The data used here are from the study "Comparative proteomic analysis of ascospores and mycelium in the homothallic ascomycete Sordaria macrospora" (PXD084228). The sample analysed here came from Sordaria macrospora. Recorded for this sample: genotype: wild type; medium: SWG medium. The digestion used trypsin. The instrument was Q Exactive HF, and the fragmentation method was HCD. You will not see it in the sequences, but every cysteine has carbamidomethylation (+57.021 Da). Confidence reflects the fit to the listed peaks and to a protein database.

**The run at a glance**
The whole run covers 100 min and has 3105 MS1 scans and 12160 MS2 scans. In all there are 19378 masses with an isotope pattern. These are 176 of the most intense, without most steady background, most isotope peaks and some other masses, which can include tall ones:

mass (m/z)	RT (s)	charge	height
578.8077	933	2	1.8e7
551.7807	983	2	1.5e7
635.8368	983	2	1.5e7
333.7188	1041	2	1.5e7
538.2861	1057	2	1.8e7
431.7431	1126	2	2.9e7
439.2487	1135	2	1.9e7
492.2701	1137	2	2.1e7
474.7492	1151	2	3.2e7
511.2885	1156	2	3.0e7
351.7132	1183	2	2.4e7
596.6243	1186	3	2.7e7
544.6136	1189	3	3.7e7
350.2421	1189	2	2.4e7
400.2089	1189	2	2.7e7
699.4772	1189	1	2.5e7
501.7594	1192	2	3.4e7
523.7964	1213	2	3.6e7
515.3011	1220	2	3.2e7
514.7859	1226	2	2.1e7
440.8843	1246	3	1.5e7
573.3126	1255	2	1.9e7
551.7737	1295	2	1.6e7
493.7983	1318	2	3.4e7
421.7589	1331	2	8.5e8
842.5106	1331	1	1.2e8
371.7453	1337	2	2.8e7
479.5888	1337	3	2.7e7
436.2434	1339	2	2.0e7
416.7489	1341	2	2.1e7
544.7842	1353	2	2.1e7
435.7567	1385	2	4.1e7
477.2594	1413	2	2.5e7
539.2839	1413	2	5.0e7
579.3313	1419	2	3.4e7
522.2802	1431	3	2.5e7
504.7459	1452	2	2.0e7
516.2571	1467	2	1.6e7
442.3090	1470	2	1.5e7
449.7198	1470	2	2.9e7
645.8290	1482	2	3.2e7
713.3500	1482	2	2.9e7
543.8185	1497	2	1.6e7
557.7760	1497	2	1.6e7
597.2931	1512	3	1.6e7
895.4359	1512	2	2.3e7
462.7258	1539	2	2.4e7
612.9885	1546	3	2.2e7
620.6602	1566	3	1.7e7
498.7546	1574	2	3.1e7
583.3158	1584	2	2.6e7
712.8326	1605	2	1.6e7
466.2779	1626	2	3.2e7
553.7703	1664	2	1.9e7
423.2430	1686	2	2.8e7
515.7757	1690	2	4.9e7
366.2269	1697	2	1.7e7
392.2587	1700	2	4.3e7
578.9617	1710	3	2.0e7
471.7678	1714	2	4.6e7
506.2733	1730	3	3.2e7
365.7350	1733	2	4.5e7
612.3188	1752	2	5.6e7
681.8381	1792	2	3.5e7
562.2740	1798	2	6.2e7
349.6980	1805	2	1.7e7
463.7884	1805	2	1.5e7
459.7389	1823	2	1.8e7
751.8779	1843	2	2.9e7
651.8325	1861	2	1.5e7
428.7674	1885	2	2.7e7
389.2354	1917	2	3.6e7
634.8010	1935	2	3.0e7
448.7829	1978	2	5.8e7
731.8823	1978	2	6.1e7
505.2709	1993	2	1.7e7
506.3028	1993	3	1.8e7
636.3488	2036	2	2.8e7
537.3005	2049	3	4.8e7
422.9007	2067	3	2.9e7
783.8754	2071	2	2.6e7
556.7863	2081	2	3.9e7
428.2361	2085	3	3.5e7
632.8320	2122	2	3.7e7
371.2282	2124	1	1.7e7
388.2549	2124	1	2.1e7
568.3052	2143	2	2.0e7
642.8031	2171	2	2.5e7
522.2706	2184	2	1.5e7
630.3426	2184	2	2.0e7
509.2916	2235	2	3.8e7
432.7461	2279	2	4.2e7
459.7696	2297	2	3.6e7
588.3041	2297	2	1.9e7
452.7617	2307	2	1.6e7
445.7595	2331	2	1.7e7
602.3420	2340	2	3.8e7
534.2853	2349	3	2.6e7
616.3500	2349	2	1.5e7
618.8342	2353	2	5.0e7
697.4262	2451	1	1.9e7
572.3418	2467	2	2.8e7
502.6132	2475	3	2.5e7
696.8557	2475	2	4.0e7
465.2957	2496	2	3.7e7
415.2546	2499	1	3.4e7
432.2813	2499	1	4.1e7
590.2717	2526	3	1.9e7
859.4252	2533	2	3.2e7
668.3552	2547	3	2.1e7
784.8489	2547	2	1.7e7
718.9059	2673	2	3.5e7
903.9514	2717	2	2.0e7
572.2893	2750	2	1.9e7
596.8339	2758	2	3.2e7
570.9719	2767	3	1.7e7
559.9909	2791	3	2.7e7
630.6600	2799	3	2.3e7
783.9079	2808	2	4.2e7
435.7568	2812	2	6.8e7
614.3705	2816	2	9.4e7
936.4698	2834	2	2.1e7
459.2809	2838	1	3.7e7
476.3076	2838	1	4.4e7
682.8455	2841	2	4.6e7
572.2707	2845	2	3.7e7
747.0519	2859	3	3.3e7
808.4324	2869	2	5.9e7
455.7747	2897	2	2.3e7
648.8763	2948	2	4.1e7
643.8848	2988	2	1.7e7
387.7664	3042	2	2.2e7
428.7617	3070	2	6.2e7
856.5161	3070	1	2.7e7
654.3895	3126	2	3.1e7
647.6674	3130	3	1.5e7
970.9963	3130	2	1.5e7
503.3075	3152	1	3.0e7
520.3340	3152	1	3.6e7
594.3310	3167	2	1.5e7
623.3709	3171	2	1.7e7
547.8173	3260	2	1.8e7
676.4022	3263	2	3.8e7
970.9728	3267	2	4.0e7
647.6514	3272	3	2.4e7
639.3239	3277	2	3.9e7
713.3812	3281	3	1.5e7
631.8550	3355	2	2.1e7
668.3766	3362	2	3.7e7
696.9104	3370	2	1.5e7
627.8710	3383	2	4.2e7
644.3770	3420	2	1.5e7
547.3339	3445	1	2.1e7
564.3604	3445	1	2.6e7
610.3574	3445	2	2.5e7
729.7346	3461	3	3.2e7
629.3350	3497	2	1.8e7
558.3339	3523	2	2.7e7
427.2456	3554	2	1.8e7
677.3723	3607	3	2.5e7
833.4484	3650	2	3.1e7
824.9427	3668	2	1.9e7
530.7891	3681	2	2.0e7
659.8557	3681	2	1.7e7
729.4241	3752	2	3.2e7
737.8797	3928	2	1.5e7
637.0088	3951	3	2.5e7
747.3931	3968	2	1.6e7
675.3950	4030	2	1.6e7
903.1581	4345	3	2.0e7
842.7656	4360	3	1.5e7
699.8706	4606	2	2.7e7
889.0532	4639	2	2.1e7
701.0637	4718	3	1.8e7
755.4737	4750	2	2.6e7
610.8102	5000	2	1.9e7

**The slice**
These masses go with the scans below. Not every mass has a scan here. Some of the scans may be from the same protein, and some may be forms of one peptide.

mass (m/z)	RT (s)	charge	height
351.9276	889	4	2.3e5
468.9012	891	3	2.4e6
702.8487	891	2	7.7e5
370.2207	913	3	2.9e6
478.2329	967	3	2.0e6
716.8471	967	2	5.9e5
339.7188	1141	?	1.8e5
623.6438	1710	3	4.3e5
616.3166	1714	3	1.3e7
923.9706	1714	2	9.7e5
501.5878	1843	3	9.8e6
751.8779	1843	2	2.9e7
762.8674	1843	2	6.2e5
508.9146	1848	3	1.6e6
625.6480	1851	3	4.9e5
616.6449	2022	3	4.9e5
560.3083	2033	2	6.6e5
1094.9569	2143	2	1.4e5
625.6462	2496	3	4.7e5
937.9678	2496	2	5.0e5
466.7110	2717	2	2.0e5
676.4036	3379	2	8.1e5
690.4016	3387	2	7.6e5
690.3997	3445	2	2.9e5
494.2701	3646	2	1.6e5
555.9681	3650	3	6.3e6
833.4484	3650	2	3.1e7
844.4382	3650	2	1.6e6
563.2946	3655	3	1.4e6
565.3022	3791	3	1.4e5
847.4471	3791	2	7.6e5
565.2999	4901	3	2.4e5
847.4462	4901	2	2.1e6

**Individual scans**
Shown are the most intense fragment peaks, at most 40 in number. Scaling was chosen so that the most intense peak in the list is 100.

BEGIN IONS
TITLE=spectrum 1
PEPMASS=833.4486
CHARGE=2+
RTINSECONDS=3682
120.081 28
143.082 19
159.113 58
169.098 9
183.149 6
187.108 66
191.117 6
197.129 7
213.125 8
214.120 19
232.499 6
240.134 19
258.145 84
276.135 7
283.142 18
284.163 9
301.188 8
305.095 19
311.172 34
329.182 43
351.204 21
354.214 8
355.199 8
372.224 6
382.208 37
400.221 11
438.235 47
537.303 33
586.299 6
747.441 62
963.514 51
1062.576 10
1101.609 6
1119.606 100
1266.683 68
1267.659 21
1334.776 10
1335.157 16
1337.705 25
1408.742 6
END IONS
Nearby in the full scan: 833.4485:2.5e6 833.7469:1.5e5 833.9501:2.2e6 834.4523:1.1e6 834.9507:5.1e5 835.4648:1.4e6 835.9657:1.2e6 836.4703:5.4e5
Assignment: SVAAAFGVESPIVSGFK - confident, 99%
From: 60S ribosomal protein L13 (SMACR_12601, A0A8S8ZXY5)
Assigned peaks: 351.20 [y3]; 438.24 [y4]; 537.30 [y5]; 747.44 [y7]; 963.51 [y9]; 1062.58 [y10]; 1119.61 [y11]; 1266.68 [y12]; 1337.71 [y13]; 1408.74 [y14]; 187.11 [b2]; 258.15 [b3]; 329.18 [b4]; 400.22 [b5]; 169.10 [b2-H2O]; 240.13 [b3-H2O]; 311.17 [b4-H2O]; 382.21 [b5-H2O]; 586.30 [b7-H2O]; 159.11 [a2]; 301.19 [a4]; 372.22 [a5]; 143.08 [int AA]; 214.12 [int AAA]; 276.14 [int AFG]; 120.08 [Imm-F]

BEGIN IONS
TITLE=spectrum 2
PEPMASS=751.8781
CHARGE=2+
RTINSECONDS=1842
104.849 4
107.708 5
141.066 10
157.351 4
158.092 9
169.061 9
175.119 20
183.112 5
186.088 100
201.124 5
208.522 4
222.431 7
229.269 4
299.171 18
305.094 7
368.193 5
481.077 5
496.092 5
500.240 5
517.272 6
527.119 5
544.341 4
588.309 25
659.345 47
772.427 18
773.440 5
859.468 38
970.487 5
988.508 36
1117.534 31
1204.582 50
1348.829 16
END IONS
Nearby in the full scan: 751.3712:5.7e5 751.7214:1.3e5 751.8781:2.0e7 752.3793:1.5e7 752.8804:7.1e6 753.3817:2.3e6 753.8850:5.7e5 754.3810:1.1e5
Assignment: ANLSEESLAANVER - confident, 99%
From: 60S ribosomal protein L13 (SMACR_12601, A0A8S8ZXY5)
Assigned peaks: 175.12 [y1]; 517.27 [y4]; 588.31 [y5]; 659.35 [y6]; 772.43 [y7]; 859.47 [y8]; 988.51 [y9]; 1117.53 [y10]; 1204.58 [y11]; 186.09 [b2]; 299.17 [b3]; 500.24 [y4-NH3]; 970.49 [y9-H2O]; 169.06 [b2-NH3]; 368.19 [b4-H2O]; 158.09 [a2]; 183.11 [int LS-H2O]; 201.12 [int LS]

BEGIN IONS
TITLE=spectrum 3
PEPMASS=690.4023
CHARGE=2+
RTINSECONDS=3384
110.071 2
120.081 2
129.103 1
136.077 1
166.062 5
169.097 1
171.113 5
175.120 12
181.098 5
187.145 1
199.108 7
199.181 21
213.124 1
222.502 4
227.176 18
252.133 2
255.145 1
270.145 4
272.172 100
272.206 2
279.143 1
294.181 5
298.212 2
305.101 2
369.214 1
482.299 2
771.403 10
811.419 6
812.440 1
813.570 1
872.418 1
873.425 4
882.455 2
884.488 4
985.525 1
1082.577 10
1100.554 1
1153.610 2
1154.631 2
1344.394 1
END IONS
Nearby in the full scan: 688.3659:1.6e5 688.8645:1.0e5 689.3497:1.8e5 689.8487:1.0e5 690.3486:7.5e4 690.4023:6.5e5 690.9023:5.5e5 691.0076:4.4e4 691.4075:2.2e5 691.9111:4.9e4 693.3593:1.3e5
Assignment: LLAPTIGIS(+27.99)VDPR - probable, 85%
From: 60S ribosomal protein L13 (SMACR_12601, A0A8S8ZXY5)
Assigned peaks: 175.12 [y1]; 272.17 [y2]; 771.40 [y7]; 884.49 [y8]; 985.53 [y9]; 1082.58 [y10]; 1153.61 [y11]; 227.18 [b2]; 298.21 [b3]; 255.15 [y2-NH3]; 199.18 [a2]; 169.10 [int AP]; 171.11 [int IG]; 181.10 [int PT-H2O]; 199.11 [int PT]; 252.13 [int APT-H2O]; 270.15 [int APT]; 369.21 [int PTIG]; 482.30 [int PTIGI]

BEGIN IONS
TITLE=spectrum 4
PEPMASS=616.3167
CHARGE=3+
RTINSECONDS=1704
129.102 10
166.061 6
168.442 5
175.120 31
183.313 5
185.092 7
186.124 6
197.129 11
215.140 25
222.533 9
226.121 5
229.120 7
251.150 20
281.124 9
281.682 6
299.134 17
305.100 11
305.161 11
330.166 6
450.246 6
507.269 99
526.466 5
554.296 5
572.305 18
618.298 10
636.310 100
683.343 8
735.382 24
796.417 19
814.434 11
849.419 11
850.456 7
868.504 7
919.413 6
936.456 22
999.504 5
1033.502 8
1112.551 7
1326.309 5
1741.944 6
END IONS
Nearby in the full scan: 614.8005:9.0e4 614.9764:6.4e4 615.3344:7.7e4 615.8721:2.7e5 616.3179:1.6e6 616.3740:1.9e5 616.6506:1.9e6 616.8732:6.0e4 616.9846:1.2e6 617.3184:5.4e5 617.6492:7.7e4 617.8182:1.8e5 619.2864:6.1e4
Assignment: EINKSELPSNVEGGAFR - confident, 99%
From: 60S ribosomal protein L13 (SMACR_12601, A0A8S8ZXY5)
Assigned peaks: 175.12 [y1]; 450.25 [y4]; 507.27 [y5]; 636.31 [y6]; 735.38 [y7]; 849.42 [y8]; 936.46 [y9]; 1033.50 [y10]; 572.31 [b5]; 814.43 [b7]; 1112.55 [b10]; 305.16 [y2-NH3]; 618.30 [y6-H2O]; 554.30 [b5-H2O]; 683.34 [b6-H2O]; 796.42 [b7-H2O]; 215.14 [a2]; 185.09 [int PS]; 229.12 [int VE]; 281.12 [int PSN-H2O]; 299.13 [int PSN]; 330.17 [int SEL]

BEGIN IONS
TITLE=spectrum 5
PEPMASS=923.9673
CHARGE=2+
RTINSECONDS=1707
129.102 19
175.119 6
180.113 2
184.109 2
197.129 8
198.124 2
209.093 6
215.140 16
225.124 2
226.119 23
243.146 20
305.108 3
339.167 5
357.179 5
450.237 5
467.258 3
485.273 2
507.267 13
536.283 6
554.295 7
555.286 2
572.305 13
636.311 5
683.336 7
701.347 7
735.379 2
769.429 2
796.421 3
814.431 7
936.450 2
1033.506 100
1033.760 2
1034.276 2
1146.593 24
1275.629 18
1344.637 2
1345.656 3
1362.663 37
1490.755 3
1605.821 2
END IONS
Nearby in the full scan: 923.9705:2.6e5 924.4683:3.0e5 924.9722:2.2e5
Same neutral mass as scan 4, in a different charge state and at about the same time. The peaks in common include that scan's b5, b7, y1, y5, y6, y7, y9 and y10.
Assignment: EINKSELPSNVEGGAFR - confident, 99%
From: 60S ribosomal protein L13 (SMACR_12601, A0A8S8ZXY5)
Assigned peaks: 175.12 [y1]; 507.27 [y5]; 636.31 [y6]; 735.38 [y7]; 936.45 [y9]; 1033.51 [y10]; 1146.59 [y11]; 1275.63 [y12]; 1362.66 [y13]; 1490.76 [y14]; 357.18 [b3]; 485.27 [b4]; 572.31 [b5]; 701.35 [b6]; 814.43 [b7]; 225.12 [b2-H2O]; 339.17 [b3-H2O]; 467.26 [b4-H2O]; 554.30 [b5-H2O]; 683.34 [b6-H2O]; 796.42 [b7-H2O]; 215.14 [a2]; 243.15 [int NK]

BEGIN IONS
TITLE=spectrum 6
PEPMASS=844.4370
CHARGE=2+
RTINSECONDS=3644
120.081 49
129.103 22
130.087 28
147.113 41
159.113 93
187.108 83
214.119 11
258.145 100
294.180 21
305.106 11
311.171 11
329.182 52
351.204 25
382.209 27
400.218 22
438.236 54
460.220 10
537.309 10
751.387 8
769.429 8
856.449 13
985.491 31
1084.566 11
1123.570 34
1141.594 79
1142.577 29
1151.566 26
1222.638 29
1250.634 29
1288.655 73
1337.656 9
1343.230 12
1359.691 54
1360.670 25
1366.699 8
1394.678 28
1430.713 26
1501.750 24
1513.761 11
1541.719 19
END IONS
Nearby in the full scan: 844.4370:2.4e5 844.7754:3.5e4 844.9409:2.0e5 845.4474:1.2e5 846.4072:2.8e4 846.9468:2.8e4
Assignment: unidentified

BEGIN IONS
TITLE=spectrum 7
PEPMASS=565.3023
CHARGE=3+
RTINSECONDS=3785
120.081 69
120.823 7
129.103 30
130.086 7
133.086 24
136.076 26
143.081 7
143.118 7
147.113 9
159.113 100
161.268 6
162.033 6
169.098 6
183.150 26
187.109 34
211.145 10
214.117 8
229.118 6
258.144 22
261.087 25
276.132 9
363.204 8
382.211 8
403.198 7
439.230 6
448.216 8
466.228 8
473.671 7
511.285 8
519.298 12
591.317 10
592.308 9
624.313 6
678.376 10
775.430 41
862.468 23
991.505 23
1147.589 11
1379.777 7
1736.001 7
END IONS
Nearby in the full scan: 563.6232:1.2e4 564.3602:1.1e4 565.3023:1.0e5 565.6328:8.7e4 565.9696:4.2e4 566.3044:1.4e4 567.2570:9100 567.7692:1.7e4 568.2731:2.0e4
Compared with scan 1, this peptide measures about 28.00 Da heavier. Shared peaks include scan 1's b2 and b3. Moved by the same mass: that scan's y4 to 466.23, y7 to 775.43, y9 to 991.51, y11 to 1147.59.
Assignment: SVAAAFGVESPIVS(+27.99)GFK - probable, 85%
From: 60S ribosomal protein L13 (SMACR_12601, A0A8S8ZXY5)
Assigned peaks: 147.11 [y1]; 466.23 [y4]; 678.38 [y6]; 775.43 [y7]; 862.47 [y8]; 991.51 [y9]; 1147.59 [y11]; 187.11 [b2]; 258.14 [b3]; 129.10 [y1-H2O]; 130.09 [y1-NH3]; 448.22 [y4-H2O]; 169.10 [b2-H2O]; 382.21 [b5-H2O]; 159.11 [a2]; 143.08 [int AA]; 183.15 [int PI-CO]; 211.15 [int PI]; 214.12 [int AAA]; 229.12 [int VE]; 276.13 [int AFG]; 120.08 [Imm-F]

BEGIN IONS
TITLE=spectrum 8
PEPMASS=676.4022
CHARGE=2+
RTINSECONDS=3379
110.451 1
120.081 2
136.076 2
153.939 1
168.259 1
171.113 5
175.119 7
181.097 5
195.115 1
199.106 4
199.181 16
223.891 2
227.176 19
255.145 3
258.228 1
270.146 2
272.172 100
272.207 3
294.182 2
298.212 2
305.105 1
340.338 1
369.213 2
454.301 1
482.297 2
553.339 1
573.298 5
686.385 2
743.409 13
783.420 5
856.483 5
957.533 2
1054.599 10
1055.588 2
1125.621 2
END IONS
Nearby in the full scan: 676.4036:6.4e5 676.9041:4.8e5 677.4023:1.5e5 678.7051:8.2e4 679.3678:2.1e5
Against scan 3, this peptide measures about 28.00 Da lighter. Shared peaks include scan 3's b2, b3, y1 and y2. Moved by the same mass: that scan's y7 to 743.41, y8 to 856.48, y9 to 957.53, y10 to 1054.60, y11 to 1125.62.
Assignment: LLAPTIGISVDPR - confident, 99%
From: 60S ribosomal protein L13 (SMACR_12601, A0A8S8ZXY5)
Assigned peaks: 175.12 [y1]; 272.17 [y2]; 573.30 [y5]; 686.39 [y6]; 743.41 [y7]; 856.48 [y8]; 957.53 [y9]; 1054.60 [y10]; 1125.62 [y11]; 227.18 [b2]; 298.21 [b3]; 255.15 [y2-NH3]; 199.18 [a2]; 171.11 [int IG]; 181.10 [int PT-H2O]; 199.11 [int PT]; 270.15 [int APT]; 369.21 [int PTIG]; 482.30 [int PTIGI]

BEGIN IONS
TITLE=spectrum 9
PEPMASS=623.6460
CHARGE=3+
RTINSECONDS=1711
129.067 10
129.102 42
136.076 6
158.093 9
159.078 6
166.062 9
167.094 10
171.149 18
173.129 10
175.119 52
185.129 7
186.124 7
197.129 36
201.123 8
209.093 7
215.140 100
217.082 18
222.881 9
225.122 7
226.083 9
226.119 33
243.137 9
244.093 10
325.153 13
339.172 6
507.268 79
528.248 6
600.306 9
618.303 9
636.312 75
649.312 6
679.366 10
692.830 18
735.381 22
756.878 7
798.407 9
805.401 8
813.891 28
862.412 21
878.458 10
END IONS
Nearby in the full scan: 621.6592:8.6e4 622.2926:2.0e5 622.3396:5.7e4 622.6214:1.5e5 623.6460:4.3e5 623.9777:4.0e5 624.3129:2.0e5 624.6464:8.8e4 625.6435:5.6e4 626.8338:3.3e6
Against scan 4, this peptide measures about 21.99 Da heavier. Shared peaks include scan 4's y1, y5, y6 and y7.
Assignment: EINKSELPSNVEGGAFR and a sodium ion in place of a proton (+21.982 Da), position not fixed by the fragments - probable, 90%
From: 60S ribosomal protein L13 (SMACR_12601, A0A8S8ZXY5)
Assigned peaks: 175.12 [y1]; 507.27 [y5]; 636.31 [y6]; 735.38 [y7]; 649.31 [y12²⁺]; 692.83 [y13²⁺]; 756.88 [y14²⁺]; 813.89 [y15²⁺]; 243.14 [b2]; 158.09 [y1-NH3]; 618.30 [y6-H2O]; 225.12 [b2-H2O]; 215.14 [a2]; 129.07 [int GA]; 226.08 [int EGG-H2O]; 244.09 [int EGG]

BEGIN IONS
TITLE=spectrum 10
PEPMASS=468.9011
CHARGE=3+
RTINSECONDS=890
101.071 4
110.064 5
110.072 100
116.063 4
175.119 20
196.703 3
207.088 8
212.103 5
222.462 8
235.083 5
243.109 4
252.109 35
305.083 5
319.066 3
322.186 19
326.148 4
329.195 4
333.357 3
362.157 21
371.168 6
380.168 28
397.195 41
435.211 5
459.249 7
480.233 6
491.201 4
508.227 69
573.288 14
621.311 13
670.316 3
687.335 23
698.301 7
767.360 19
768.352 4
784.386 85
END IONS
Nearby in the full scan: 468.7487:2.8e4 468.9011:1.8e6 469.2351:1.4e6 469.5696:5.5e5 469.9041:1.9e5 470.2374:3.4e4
Assignment: HNQQIPNNHFR - confident, 99%
From: 60S ribosomal protein L13 (SMACR_12601, A0A8S8ZXY5)
Assigned peaks: 175.12 [y1]; 322.19 [y2]; 459.25 [y3]; 573.29 [y4]; 687.34 [y5]; 784.39 [y6]; 252.11 [b2]; 380.17 [b3]; 508.23 [b4]; 621.31 [b5]; 767.36 [y6-NH3]; 235.08 [b2-NH3]; 362.16 [b3-H2O]; 491.20 [b4-NH3]; 480.23 [a4]; 212.10 [int PN]; 243.11 [int NQ]; 326.15 [int PNN]; 371.17 [int NQQ]; 101.07 [Imm-Q]; 110.07 [Imm-H]

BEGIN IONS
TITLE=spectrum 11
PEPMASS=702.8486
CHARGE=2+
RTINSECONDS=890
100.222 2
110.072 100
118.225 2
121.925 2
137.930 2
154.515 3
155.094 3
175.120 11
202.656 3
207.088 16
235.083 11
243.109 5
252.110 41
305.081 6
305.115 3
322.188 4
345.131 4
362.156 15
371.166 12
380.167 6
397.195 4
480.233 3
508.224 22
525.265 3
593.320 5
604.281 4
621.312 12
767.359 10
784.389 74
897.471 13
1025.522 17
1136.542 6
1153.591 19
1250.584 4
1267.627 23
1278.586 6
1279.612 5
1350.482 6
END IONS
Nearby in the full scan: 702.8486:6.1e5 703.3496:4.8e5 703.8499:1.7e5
The same neutral mass as scan 10, in a different charge state and at about the same time. Shared peaks include scan 10's b2, b3, b4, b5, y1, y2 and y6.
Assignment: HNQQIPNNHFR - confident, 99%
From: 60S ribosomal protein L13 (SMACR_12601, A0A8S8ZXY5)
Assigned peaks: 175.12 [y1]; 322.19 [y2]; 784.39 [y6]; 897.47 [y7]; 1025.52 [y8]; 1153.59 [y9]; 1267.63 [y10]; 252.11 [b2]; 380.17 [b3]; 508.22 [b4]; 621.31 [b5]; 767.36 [y6-NH3]; 235.08 [b2-NH3]; 362.16 [b3-H2O]; 604.28 [b5-NH3]; 480.23 [a4]; 593.32 [a5]; 243.11 [int NQ]; 371.17 [int NQQ]; 110.07 [Imm-H]

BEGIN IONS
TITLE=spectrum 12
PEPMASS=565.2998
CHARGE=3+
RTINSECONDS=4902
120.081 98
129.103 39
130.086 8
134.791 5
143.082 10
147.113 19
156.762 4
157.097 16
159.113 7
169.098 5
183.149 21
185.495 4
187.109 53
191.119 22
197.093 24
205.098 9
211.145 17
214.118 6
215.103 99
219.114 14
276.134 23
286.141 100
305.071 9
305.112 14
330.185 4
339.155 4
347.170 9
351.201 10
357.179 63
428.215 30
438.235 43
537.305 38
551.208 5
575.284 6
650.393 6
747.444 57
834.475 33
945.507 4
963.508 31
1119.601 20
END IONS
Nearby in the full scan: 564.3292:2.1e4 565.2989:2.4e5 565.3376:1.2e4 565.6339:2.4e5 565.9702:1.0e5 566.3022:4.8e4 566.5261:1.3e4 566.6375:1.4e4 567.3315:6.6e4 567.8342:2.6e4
Compared with scan 1, the neutral mass is about 27.99 Da heavier. Shared peaks include scan 1's y3, y4, y5, y7, y9 and y11. Moved by the same mass: that scan's b2 to 215.10, b3 to 286.14, b4 to 357.18, b5 to 428.22.
Assignment: (+27.99)-SVAAAFGVESPIVSGFK - probable, 90%
From: 60S ribosomal protein L13 (SMACR_12601, A0A8S8ZXY5)
Assigned peaks: 147.11 [y1]; 351.20 [y3]; 438.24 [y4]; 537.31 [y5]; 650.39 [y6]; 747.44 [y7]; 834.48 [y8]; 963.51 [y9]; 1119.60 [y11]; 215.10 [b2]; 286.14 [b3]; 357.18 [b4]; 428.22 [b5]; 575.28 [b6]; 129.10 [y1-H2O]; 130.09 [y1-NH3]; 945.51 [y9-H2O]; 197.09 [b2-H2O]; 187.11 [a2]; 143.08 [int AA]; 157.10 [int GV]; 183.15 [int PI-CO]; 191.12 [int AF-CO]; 205.10 [int FG]; 211.15 [int PI]; 214.12 [int AAA]; 219.11 [int AF]; 276.13 [int AFG]; 347.17 [int AAFG]; 120.08 [Imm-F]

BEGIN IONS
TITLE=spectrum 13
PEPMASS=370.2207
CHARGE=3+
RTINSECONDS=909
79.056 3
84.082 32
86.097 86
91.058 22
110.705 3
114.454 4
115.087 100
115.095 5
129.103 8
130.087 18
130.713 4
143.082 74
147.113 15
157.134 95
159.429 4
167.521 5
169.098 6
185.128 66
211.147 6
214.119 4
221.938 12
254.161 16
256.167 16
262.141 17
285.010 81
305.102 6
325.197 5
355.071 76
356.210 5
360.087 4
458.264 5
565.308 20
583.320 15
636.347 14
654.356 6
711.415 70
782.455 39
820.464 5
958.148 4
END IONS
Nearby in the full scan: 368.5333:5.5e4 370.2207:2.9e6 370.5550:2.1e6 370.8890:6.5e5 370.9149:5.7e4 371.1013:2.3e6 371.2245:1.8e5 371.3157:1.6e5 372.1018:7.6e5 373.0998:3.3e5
Assignment: AAALAPRPVDK - confident, 99%
From: 60S ribosomal protein L13 (SMACR_12601, A0A8S8ZXY5)
Assigned peaks: 147.11 [y1]; 262.14 [y2]; 458.26 [y4]; 711.42 [y6]; 356.21 [y6²⁺]; 782.46 [y7]; 143.08 [b2]; 214.12 [b3]; 129.10 [y1-H2O]; 130.09 [y1-NH3]; 115.09 [a2]; 157.13 [int AL-CO]; 169.10 [int AP]; 185.13 [int AL]; 254.16 [int PR]; 256.17 [int AAL]; 325.20 [int APR]; 565.31 [int PRPVD]; 84.08 [Imm-K-NH3]; 86.10 [Imm-L/I]

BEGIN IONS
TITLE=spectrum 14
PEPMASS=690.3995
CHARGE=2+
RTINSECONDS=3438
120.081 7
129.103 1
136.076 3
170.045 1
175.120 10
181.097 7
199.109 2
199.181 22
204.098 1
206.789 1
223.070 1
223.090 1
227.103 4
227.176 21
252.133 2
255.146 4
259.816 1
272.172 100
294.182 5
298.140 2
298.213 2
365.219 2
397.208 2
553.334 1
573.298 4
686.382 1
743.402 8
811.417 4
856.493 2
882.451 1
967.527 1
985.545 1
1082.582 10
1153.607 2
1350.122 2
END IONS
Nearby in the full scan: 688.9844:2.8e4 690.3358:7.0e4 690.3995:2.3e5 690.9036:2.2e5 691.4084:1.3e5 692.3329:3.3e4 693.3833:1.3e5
The same precursor as scan 3. A modification may sit on another residue here, which would move the fragments between the two sites. Recurring here: that scan's b2, b3, y1, y2, y9, y10 and y11.
Assignment: LLAPT(+27.99)IGISVDPR - probable, 90%
From: 60S ribosomal protein L13 (SMACR_12601, A0A8S8ZXY5)
Assigned peaks: 175.12 [y1]; 272.17 [y2]; 573.30 [y5]; 686.38 [y6]; 743.40 [y7]; 856.49 [y8]; 985.55 [y9]; 1082.58 [y10]; 1153.61 [y11]; 227.18 [b2]; 298.21 [b3]; 255.15 [y2-NH3]; 967.53 [y9-H2O]; 199.18 [a2]; 199.11 [int PT(+27.99)-CO]; 227.10 [int PT(+27.99)]; 298.14 [int APT(+27.99)]; 397.21 [int PT(+27.99)IG]

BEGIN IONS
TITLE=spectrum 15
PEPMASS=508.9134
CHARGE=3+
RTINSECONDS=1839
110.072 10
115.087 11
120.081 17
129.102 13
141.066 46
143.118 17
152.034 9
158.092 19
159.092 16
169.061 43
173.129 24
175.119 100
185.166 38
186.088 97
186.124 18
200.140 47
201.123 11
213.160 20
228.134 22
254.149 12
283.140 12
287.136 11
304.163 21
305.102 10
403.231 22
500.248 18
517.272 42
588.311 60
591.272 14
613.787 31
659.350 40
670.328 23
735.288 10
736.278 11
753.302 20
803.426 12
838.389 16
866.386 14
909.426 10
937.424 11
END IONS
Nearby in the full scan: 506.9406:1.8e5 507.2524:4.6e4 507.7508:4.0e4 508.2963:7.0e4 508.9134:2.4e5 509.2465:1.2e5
Relative to scan 2, the neutral mass is about 21.98 Da heavier. The peaks in common include that scan's b2, y1, y4, y5 and y6.
Assignment: ANLSEESLAANVER with a sodium ion in place of a proton (+21.982 Da); the site is not settled - probable, 90%
From: 60S ribosomal protein L13 (SMACR_12601, A0A8S8ZXY5)
Assigned peaks: 175.12 [y1]; 304.16 [y2]; 403.23 [y3]; 517.27 [y4]; 588.31 [y5]; 659.35 [y6]; 613.79 [y11²⁺]; 670.33 [y12²⁺]; 186.09 [b2]; 753.30 [b7]; 866.39 [b8]; 937.42 [b9]; 287.14 [y2-NH3]; 500.25 [y4-NH3]; 169.06 [b2-NH3]; 735.29 [b7-H2O]; 736.28 [b7-NH3]; 158.09 [a2]; 838.39 [a8]; 909.43 [a9]; 173.13 [int LS-CO]; 200.14 [int NL-CO]; 201.12 [int LS]; 228.13 [int NL]

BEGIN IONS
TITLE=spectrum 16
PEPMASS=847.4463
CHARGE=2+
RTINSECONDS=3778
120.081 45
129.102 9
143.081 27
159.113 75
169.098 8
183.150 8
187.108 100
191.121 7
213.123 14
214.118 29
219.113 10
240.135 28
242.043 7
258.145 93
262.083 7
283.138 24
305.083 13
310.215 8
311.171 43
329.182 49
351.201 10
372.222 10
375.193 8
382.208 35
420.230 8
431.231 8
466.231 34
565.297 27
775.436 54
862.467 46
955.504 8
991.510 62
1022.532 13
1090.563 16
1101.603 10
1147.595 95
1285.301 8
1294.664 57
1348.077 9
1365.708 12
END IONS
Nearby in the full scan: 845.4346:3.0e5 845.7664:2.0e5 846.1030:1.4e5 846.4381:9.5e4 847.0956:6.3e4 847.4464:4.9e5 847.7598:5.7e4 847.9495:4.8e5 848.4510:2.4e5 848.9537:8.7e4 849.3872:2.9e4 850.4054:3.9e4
Same neutral mass as scan 7, in a different charge state and at about the same time. The peaks in common include that scan's b2, b3, y4, y7, y8, y9 and y11.
Assignment: SVAAAFGVESPIVS(+27.99)GFK - probable, 90%
From: 60S ribosomal protein L13 (SMACR_12601, A0A8S8ZXY5)
Assigned peaks: 351.20 [y3]; 466.23 [y4]; 565.30 [y5]; 775.44 [y7]; 862.47 [y8]; 991.51 [y9]; 1147.60 [y11]; 1294.66 [y12]; 1365.71 [y13]; 187.11 [b2]; 258.15 [b3]; 329.18 [b4]; 129.10 [y1-H2O]; 169.10 [b2-H2O]; 240.14 [b3-H2O]; 311.17 [b4-H2O]; 382.21 [b5-H2O]; 159.11 [a2]; 143.08 [int AA]; 214.12 [int AAA]; 219.11 [int AF]; 310.22 [int PIV]; 120.08 [Imm-F]

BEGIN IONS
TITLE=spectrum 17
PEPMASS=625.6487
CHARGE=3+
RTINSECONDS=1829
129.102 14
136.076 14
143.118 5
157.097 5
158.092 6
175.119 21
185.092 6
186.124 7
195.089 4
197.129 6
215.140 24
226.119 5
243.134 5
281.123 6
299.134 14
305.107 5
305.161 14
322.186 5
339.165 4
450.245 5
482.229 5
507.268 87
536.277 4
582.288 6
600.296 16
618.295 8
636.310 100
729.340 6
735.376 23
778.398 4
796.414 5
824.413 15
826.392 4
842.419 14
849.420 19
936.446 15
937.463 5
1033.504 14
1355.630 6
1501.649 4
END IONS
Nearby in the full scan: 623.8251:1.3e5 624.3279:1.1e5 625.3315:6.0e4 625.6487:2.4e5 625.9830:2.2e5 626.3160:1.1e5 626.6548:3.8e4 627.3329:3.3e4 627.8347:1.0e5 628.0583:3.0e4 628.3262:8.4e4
Relative to scan 4, the neutral mass is about 28.00 Da heavier. Shared peaks include scan 4's y1, y4, y5, y6, y7, y8, y9 and y10. Moved by the same mass: that scan's b5 to 600.30, b7 to 842.42.
Assignment: EINKS(+27.99)ELPSNVEGGAFR - likely, 80% / (+27.99)-EINKSELPSNVEGGAFR - unlikely, 5%
The peaks do not settle the modification site.
From: 60S ribosomal protein L13 (SMACR_12601, A0A8S8ZXY5)
Assigned peaks, taking the likeliest candidate: 175.12 [y1]; 322.19 [y2]; 450.25 [y4]; 507.27 [y5]; 636.31 [y6]; 735.38 [y7]; 849.42 [y8]; 936.45 [y9]; 1033.50 [y10]; 243.13 [b2]; 600.30 [b5]; 729.34 [b6]; 842.42 [b7]; 158.09 [y1-NH3]; 305.16 [y2-NH3]; 618.30 [y6-H2O]; 339.17 [b3-H2O]; 582.29 [b5-H2O]; 824.41 [b7-H2O]; 215.14 [a2]; 157.10 [int PS-CO]; 185.09 [int PS]; 281.12 [int PSN-H2O]; 299.13 [int PSN]

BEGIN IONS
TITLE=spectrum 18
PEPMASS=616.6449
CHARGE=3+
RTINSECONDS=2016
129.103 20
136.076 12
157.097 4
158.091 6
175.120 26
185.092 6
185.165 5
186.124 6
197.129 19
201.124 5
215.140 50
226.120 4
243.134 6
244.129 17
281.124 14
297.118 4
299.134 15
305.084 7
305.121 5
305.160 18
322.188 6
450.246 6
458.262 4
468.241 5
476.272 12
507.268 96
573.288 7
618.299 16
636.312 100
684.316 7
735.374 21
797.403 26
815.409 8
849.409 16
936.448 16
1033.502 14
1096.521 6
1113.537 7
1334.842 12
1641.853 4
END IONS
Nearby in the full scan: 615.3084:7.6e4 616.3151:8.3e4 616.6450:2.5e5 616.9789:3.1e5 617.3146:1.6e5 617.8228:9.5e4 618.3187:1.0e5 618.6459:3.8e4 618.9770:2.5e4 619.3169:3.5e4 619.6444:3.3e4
Against scan 4, this peptide measures about 0.98 Da heavier. The peaks in common include that scan's y1, y4, y5, y6, y7, y8, y9 and y10. Moved by the same mass: scan 4's b5 to 573.29, b7 to 815.41, b10 to 1113.54.
Assignment: EIN(+0.98)KSELPSNVEGGAFR - confident, 98%
From: 60S ribosomal protein L13 (SMACR_12601, A0A8S8ZXY5)
Assigned peaks: 175.12 [y1]; 322.19 [y2]; 450.25 [y4]; 507.27 [y5]; 636.31 [y6]; 735.37 [y7]; 849.41 [y8]; 936.45 [y9]; 1033.50 [y10]; 243.13 [b2]; 573.29 [b5]; 815.41 [b7]; 1113.54 [b10]; 158.09 [y1-NH3]; 305.16 [y2-NH3]; 618.30 [y6-H2O]; 468.24 [b4-H2O]; 684.32 [b6-H2O]; 797.40 [b7-H2O]; 1096.52 [b10-NH3]; 215.14 [a2]; 157.10 [int PS-CO]; 185.09 [int PS]; 244.13 [int N(+0.98)K]; 281.12 [int PSN-H2O]; 299.13 [int PSN]; 458.26 [int KSEL]

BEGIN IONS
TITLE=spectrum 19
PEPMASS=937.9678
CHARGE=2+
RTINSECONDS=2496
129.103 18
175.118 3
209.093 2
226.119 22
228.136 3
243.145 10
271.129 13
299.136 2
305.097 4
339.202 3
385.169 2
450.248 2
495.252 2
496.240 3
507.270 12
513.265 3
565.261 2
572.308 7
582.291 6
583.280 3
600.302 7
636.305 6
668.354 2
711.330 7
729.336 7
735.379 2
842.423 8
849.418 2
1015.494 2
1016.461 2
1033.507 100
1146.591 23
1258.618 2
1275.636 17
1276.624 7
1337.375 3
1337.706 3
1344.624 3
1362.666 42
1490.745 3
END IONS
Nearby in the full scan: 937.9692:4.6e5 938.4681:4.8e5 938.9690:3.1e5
Relative to scan 4, the neutral mass is about 27.99 Da heavier. Shared peaks include scan 4's y1, y4, y5, y6, y7, y8 and y10. Shifted by that mass: scan 4's b5 to 600.30, b7 to 842.42.
Assignment: (+27.99)-EINKSELPSNVEGGAFR - probable, 90%
From: 60S ribosomal protein L13 (SMACR_12601, A0A8S8ZXY5)
Assigned peaks: 175.12 [y1]; 450.25 [y4]; 507.27 [y5]; 636.31 [y6]; 735.38 [y7]; 849.42 [y8]; 1033.51 [y10]; 1146.59 [y11]; 1275.64 [y12]; 1362.67 [y13]; 1490.75 [y14]; 271.13 [b2]; 385.17 [b3]; 513.27 [b4]; 600.30 [b5]; 729.34 [b6]; 842.42 [b7]; 1015.49 [y10-H2O]; 1016.46 [y10-NH3]; 1258.62 [y12-NH3]; 495.25 [b4-H2O]; 496.24 [b4-NH3]; 582.29 [b5-H2O]; 583.28 [b5-NH3]; 711.33 [b6-H2O]; 572.31 [a5]; 228.14 [int IN]; 243.15 [int NK]; 299.14 [int PSN]

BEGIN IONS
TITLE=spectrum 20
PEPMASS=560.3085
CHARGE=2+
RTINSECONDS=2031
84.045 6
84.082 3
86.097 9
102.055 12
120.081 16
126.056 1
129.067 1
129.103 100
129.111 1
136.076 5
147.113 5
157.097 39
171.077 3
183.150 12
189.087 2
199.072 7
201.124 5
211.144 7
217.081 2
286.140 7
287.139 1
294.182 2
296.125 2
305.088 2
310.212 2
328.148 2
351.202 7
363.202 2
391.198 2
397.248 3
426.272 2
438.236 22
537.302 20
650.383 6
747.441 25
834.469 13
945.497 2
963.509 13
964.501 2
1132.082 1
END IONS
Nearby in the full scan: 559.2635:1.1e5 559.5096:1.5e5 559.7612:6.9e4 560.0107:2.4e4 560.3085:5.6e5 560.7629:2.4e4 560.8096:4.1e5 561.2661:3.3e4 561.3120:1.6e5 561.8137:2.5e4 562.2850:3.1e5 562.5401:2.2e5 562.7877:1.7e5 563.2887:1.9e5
Compared with scan 1, the neutral mass is about 546.28 Da lighter. Shared peaks include that scan's y3, y4, y5, y7 and y9.
Assignment: GVESPIVSGFK - confident, 99%
From: 60S ribosomal protein L13 (SMACR_12601, A0A8S8ZXY5)
Assigned peaks: 147.11 [y1]; 294.18 [y2]; 351.20 [y3]; 438.24 [y4]; 537.30 [y5]; 650.38 [y6]; 747.44 [y7]; 834.47 [y8]; 963.51 [y9]; 157.10 [b2]; 286.14 [b3]; 945.50 [y9-H2O]; 129.10 [a2]; 183.15 [int PI-CO]; 189.09 [int ES-CO]; 199.07 [int ES-H2O]; 211.14 [int PI]; 217.08 [int ES]; 310.21 [int PIV]; 391.20 [int VSGF]; 397.25 [int SPIV]; 84.05 [Imm-E-H2O]; 84.08 [Imm-K-NH3]; 86.10 [Imm-L/I]; 102.06 [Imm-E]; 120.08 [Imm-F]

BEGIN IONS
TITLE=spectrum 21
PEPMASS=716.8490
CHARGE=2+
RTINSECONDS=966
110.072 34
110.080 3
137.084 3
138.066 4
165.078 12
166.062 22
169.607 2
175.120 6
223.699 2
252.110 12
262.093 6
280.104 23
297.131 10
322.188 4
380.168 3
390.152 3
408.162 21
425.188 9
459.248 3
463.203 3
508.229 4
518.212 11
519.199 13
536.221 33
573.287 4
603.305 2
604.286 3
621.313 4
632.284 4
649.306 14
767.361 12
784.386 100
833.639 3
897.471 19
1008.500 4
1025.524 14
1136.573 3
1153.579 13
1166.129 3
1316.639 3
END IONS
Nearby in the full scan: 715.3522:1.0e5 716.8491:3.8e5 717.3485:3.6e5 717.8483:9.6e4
Compared with scan 11, this peptide measures about 28.00 Da heavier. Recurring here: scan 11's y1, y2, y6, y7, y8 and y9. Shifted by that mass: that scan's b2 to 280.10, b3 to 408.16, b4 to 536.22, b5 to 649.31.
Assignment: (+27.99)-HNQQIPNNHFR - probable, 90%
From: 60S ribosomal protein L13 (SMACR_12601, A0A8S8ZXY5)
Assigned peaks: 175.12 [y1]; 322.19 [y2]; 459.25 [y3]; 573.29 [y4]; 784.39 [y6]; 897.47 [y7]; 1025.52 [y8]; 1153.58 [y9]; 166.06 [b1]; 280.10 [b2]; 408.16 [b3]; 536.22 [b4]; 649.31 [b5]; 767.36 [y6-NH3]; 1008.50 [y8-NH3]; 1136.57 [y9-NH3]; 262.09 [b2-H2O]; 390.15 [b3-H2O]; 518.21 [b4-H2O]; 519.20 [b4-NH3]; 632.28 [b5-NH3]; 138.07 [a1]; 252.11 [a2]; 380.17 [a3]; 508.23 [a4]; 621.31 [a5]; 463.20 [int PNNH]; 110.07 [Imm-H]

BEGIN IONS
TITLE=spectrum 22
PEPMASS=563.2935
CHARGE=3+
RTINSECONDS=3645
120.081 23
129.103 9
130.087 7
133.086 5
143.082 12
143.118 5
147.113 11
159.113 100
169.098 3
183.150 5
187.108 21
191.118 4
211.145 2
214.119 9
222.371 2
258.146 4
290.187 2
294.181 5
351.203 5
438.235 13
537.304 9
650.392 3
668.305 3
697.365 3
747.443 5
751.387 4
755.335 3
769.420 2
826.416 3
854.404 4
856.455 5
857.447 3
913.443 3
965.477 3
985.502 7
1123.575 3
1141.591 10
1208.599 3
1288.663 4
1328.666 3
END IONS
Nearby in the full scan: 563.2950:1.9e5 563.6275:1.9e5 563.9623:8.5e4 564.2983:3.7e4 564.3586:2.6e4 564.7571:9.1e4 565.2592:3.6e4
Compared with scan 1, the neutral mass is about 21.98 Da heavier. Recurring here: scan 1's b2, b3, y3, y4, y5 and y7. Moved by the same mass: that scan's y9 to 985.50, y11 to 1141.59, y12 to 1288.66.
Assignment: SVAAAFGVESPIVSGFK and a sodium ion in place of a proton (+21.982 Da), position not fixed by the fragments - probable, 90%
From: 60S ribosomal protein L13 (SMACR_12601, A0A8S8ZXY5)
Assigned peaks: 147.11 [y1]; 294.18 [y2]; 351.20 [y3]; 438.24 [y4]; 537.30 [y5]; 650.39 [y6]; 747.44 [y7]; 985.50 [y9]; 1141.59 [y11]; 1288.66 [y12]; 751.39 [y15²⁺]; 187.11 [b2]; 258.15 [b3]; 854.40 [b9]; 129.10 [y1-H2O]; 130.09 [y1-NH3]; 1123.58 [y11-H2O]; 169.10 [b2-H2O]; 159.11 [a2]; 143.08 [int AA]; 183.15 [int PI-CO]; 211.15 [int PI]; 214.12 [int AAA]; 120.08 [Imm-F]

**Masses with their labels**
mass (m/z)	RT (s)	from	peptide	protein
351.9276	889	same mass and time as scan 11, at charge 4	HNQQIPNNHFR	60S ribosomal protein L13 (A0A8S8ZXY5)
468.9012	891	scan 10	HNQQIPNNHFR	60S ribosomal protein L13 (A0A8S8ZXY5)
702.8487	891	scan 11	HNQQIPNNHFR	60S ribosomal protein L13 (A0A8S8ZXY5)
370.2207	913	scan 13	AAALAPRPVDK	60S ribosomal protein L13 (A0A8S8ZXY5)
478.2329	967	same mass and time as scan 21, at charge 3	(+27.99)-HNQQIPNNHFR	60S ribosomal protein L13 (A0A8S8ZXY5)
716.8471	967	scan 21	(+27.99)-HNQQIPNNHFR	60S ribosomal protein L13 (A0A8S8ZXY5)
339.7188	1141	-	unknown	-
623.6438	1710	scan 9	EINKSELPSNVEGGAFR and a sodium ion in place of a proton (+21.982 Da), position not fixed by the fragments	60S ribosomal protein L13 (A0A8S8ZXY5)
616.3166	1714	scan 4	EINKSELPSNVEGGAFR	60S ribosomal protein L13 (A0A8S8ZXY5)
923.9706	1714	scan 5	EINKSELPSNVEGGAFR	60S ribosomal protein L13 (A0A8S8ZXY5)
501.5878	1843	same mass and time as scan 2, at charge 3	ANLSEESLAANVER	60S ribosomal protein L13 (A0A8S8ZXY5)
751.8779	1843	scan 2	ANLSEESLAANVER	60S ribosomal protein L13 (A0A8S8ZXY5)
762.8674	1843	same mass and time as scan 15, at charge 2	ANLSEESLAANVER and a sodium ion in place of a proton (+21.982 Da), position not fixed by the fragments	60S ribosomal protein L13 (A0A8S8ZXY5)
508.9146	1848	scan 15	ANLSEESLAANVER and a sodium ion in place of a proton (+21.982 Da), position not fixed by the fragments	60S ribosomal protein L13 (A0A8S8ZXY5)
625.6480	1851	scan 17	EINKS(+27.99)ELPSNVEGGAFR (site uncertain)	60S ribosomal protein L13 (A0A8S8ZXY5)
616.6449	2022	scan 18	EIN(+0.98)KSELPSNVEGGAFR	60S ribosomal protein L13 (A0A8S8ZXY5)
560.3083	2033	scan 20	GVESPIVSGFK	60S ribosomal protein L13 (A0A8S8ZXY5)
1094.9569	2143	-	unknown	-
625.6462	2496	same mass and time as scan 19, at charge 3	(+27.99)-EINKSELPSNVEGGAFR	60S ribosomal protein L13 (A0A8S8ZXY5)
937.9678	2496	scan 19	(+27.99)-EINKSELPSNVEGGAFR	60S ribosomal protein L13 (A0A8S8ZXY5)
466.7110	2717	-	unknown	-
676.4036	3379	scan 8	LLAPTIGISVDPR	60S ribosomal protein L13 (A0A8S8ZXY5)
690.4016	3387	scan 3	LLAPTIGIS(+27.99)VDPR	60S ribosomal protein L13 (A0A8S8ZXY5)
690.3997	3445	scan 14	LLAPT(+27.99)IGISVDPR	60S ribosomal protein L13 (A0A8S8ZXY5)
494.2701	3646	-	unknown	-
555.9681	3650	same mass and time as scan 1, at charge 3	SVAAAFGVESPIVSGFK	60S ribosomal protein L13 (A0A8S8ZXY5)
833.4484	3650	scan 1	SVAAAFGVESPIVSGFK	60S ribosomal protein L13 (A0A8S8ZXY5)
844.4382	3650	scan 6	unknown	-
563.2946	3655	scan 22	SVAAAFGVESPIVSGFK and a sodium ion in place of a proton (+21.982 Da), position not fixed by the fragments	60S ribosomal protein L13 (A0A8S8ZXY5)
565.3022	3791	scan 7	SVAAAFGVESPIVS(+27.99)GFK	60S ribosomal protein L13 (A0A8S8ZXY5)
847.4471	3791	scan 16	SVAAAFGVESPIVS(+27.99)GFK	60S ribosomal protein L13 (A0A8S8ZXY5)
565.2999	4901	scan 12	(+27.99)-SVAAAFGVESPIVSGFK	60S ribosomal protein L13 (A0A8S8ZXY5)
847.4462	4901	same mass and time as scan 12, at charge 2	(+27.99)-SVAAAFGVESPIVSGFK	60S ribosomal protein L13 (A0A8S8ZXY5)

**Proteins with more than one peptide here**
- Scans 1, 2, 3, 4, 5, 7, 8, 9, 10, 11, 12, 13, 14, 15, 16, 17, 18, 19, 20, 21 and 22: 7 peptides of 60S ribosomal protein L13 (SMACR_12601, A0A8S8ZXY5). These scans cover residues 5-15, 43-53, 88-100, 102-115 and 150-183 of its 214 residues.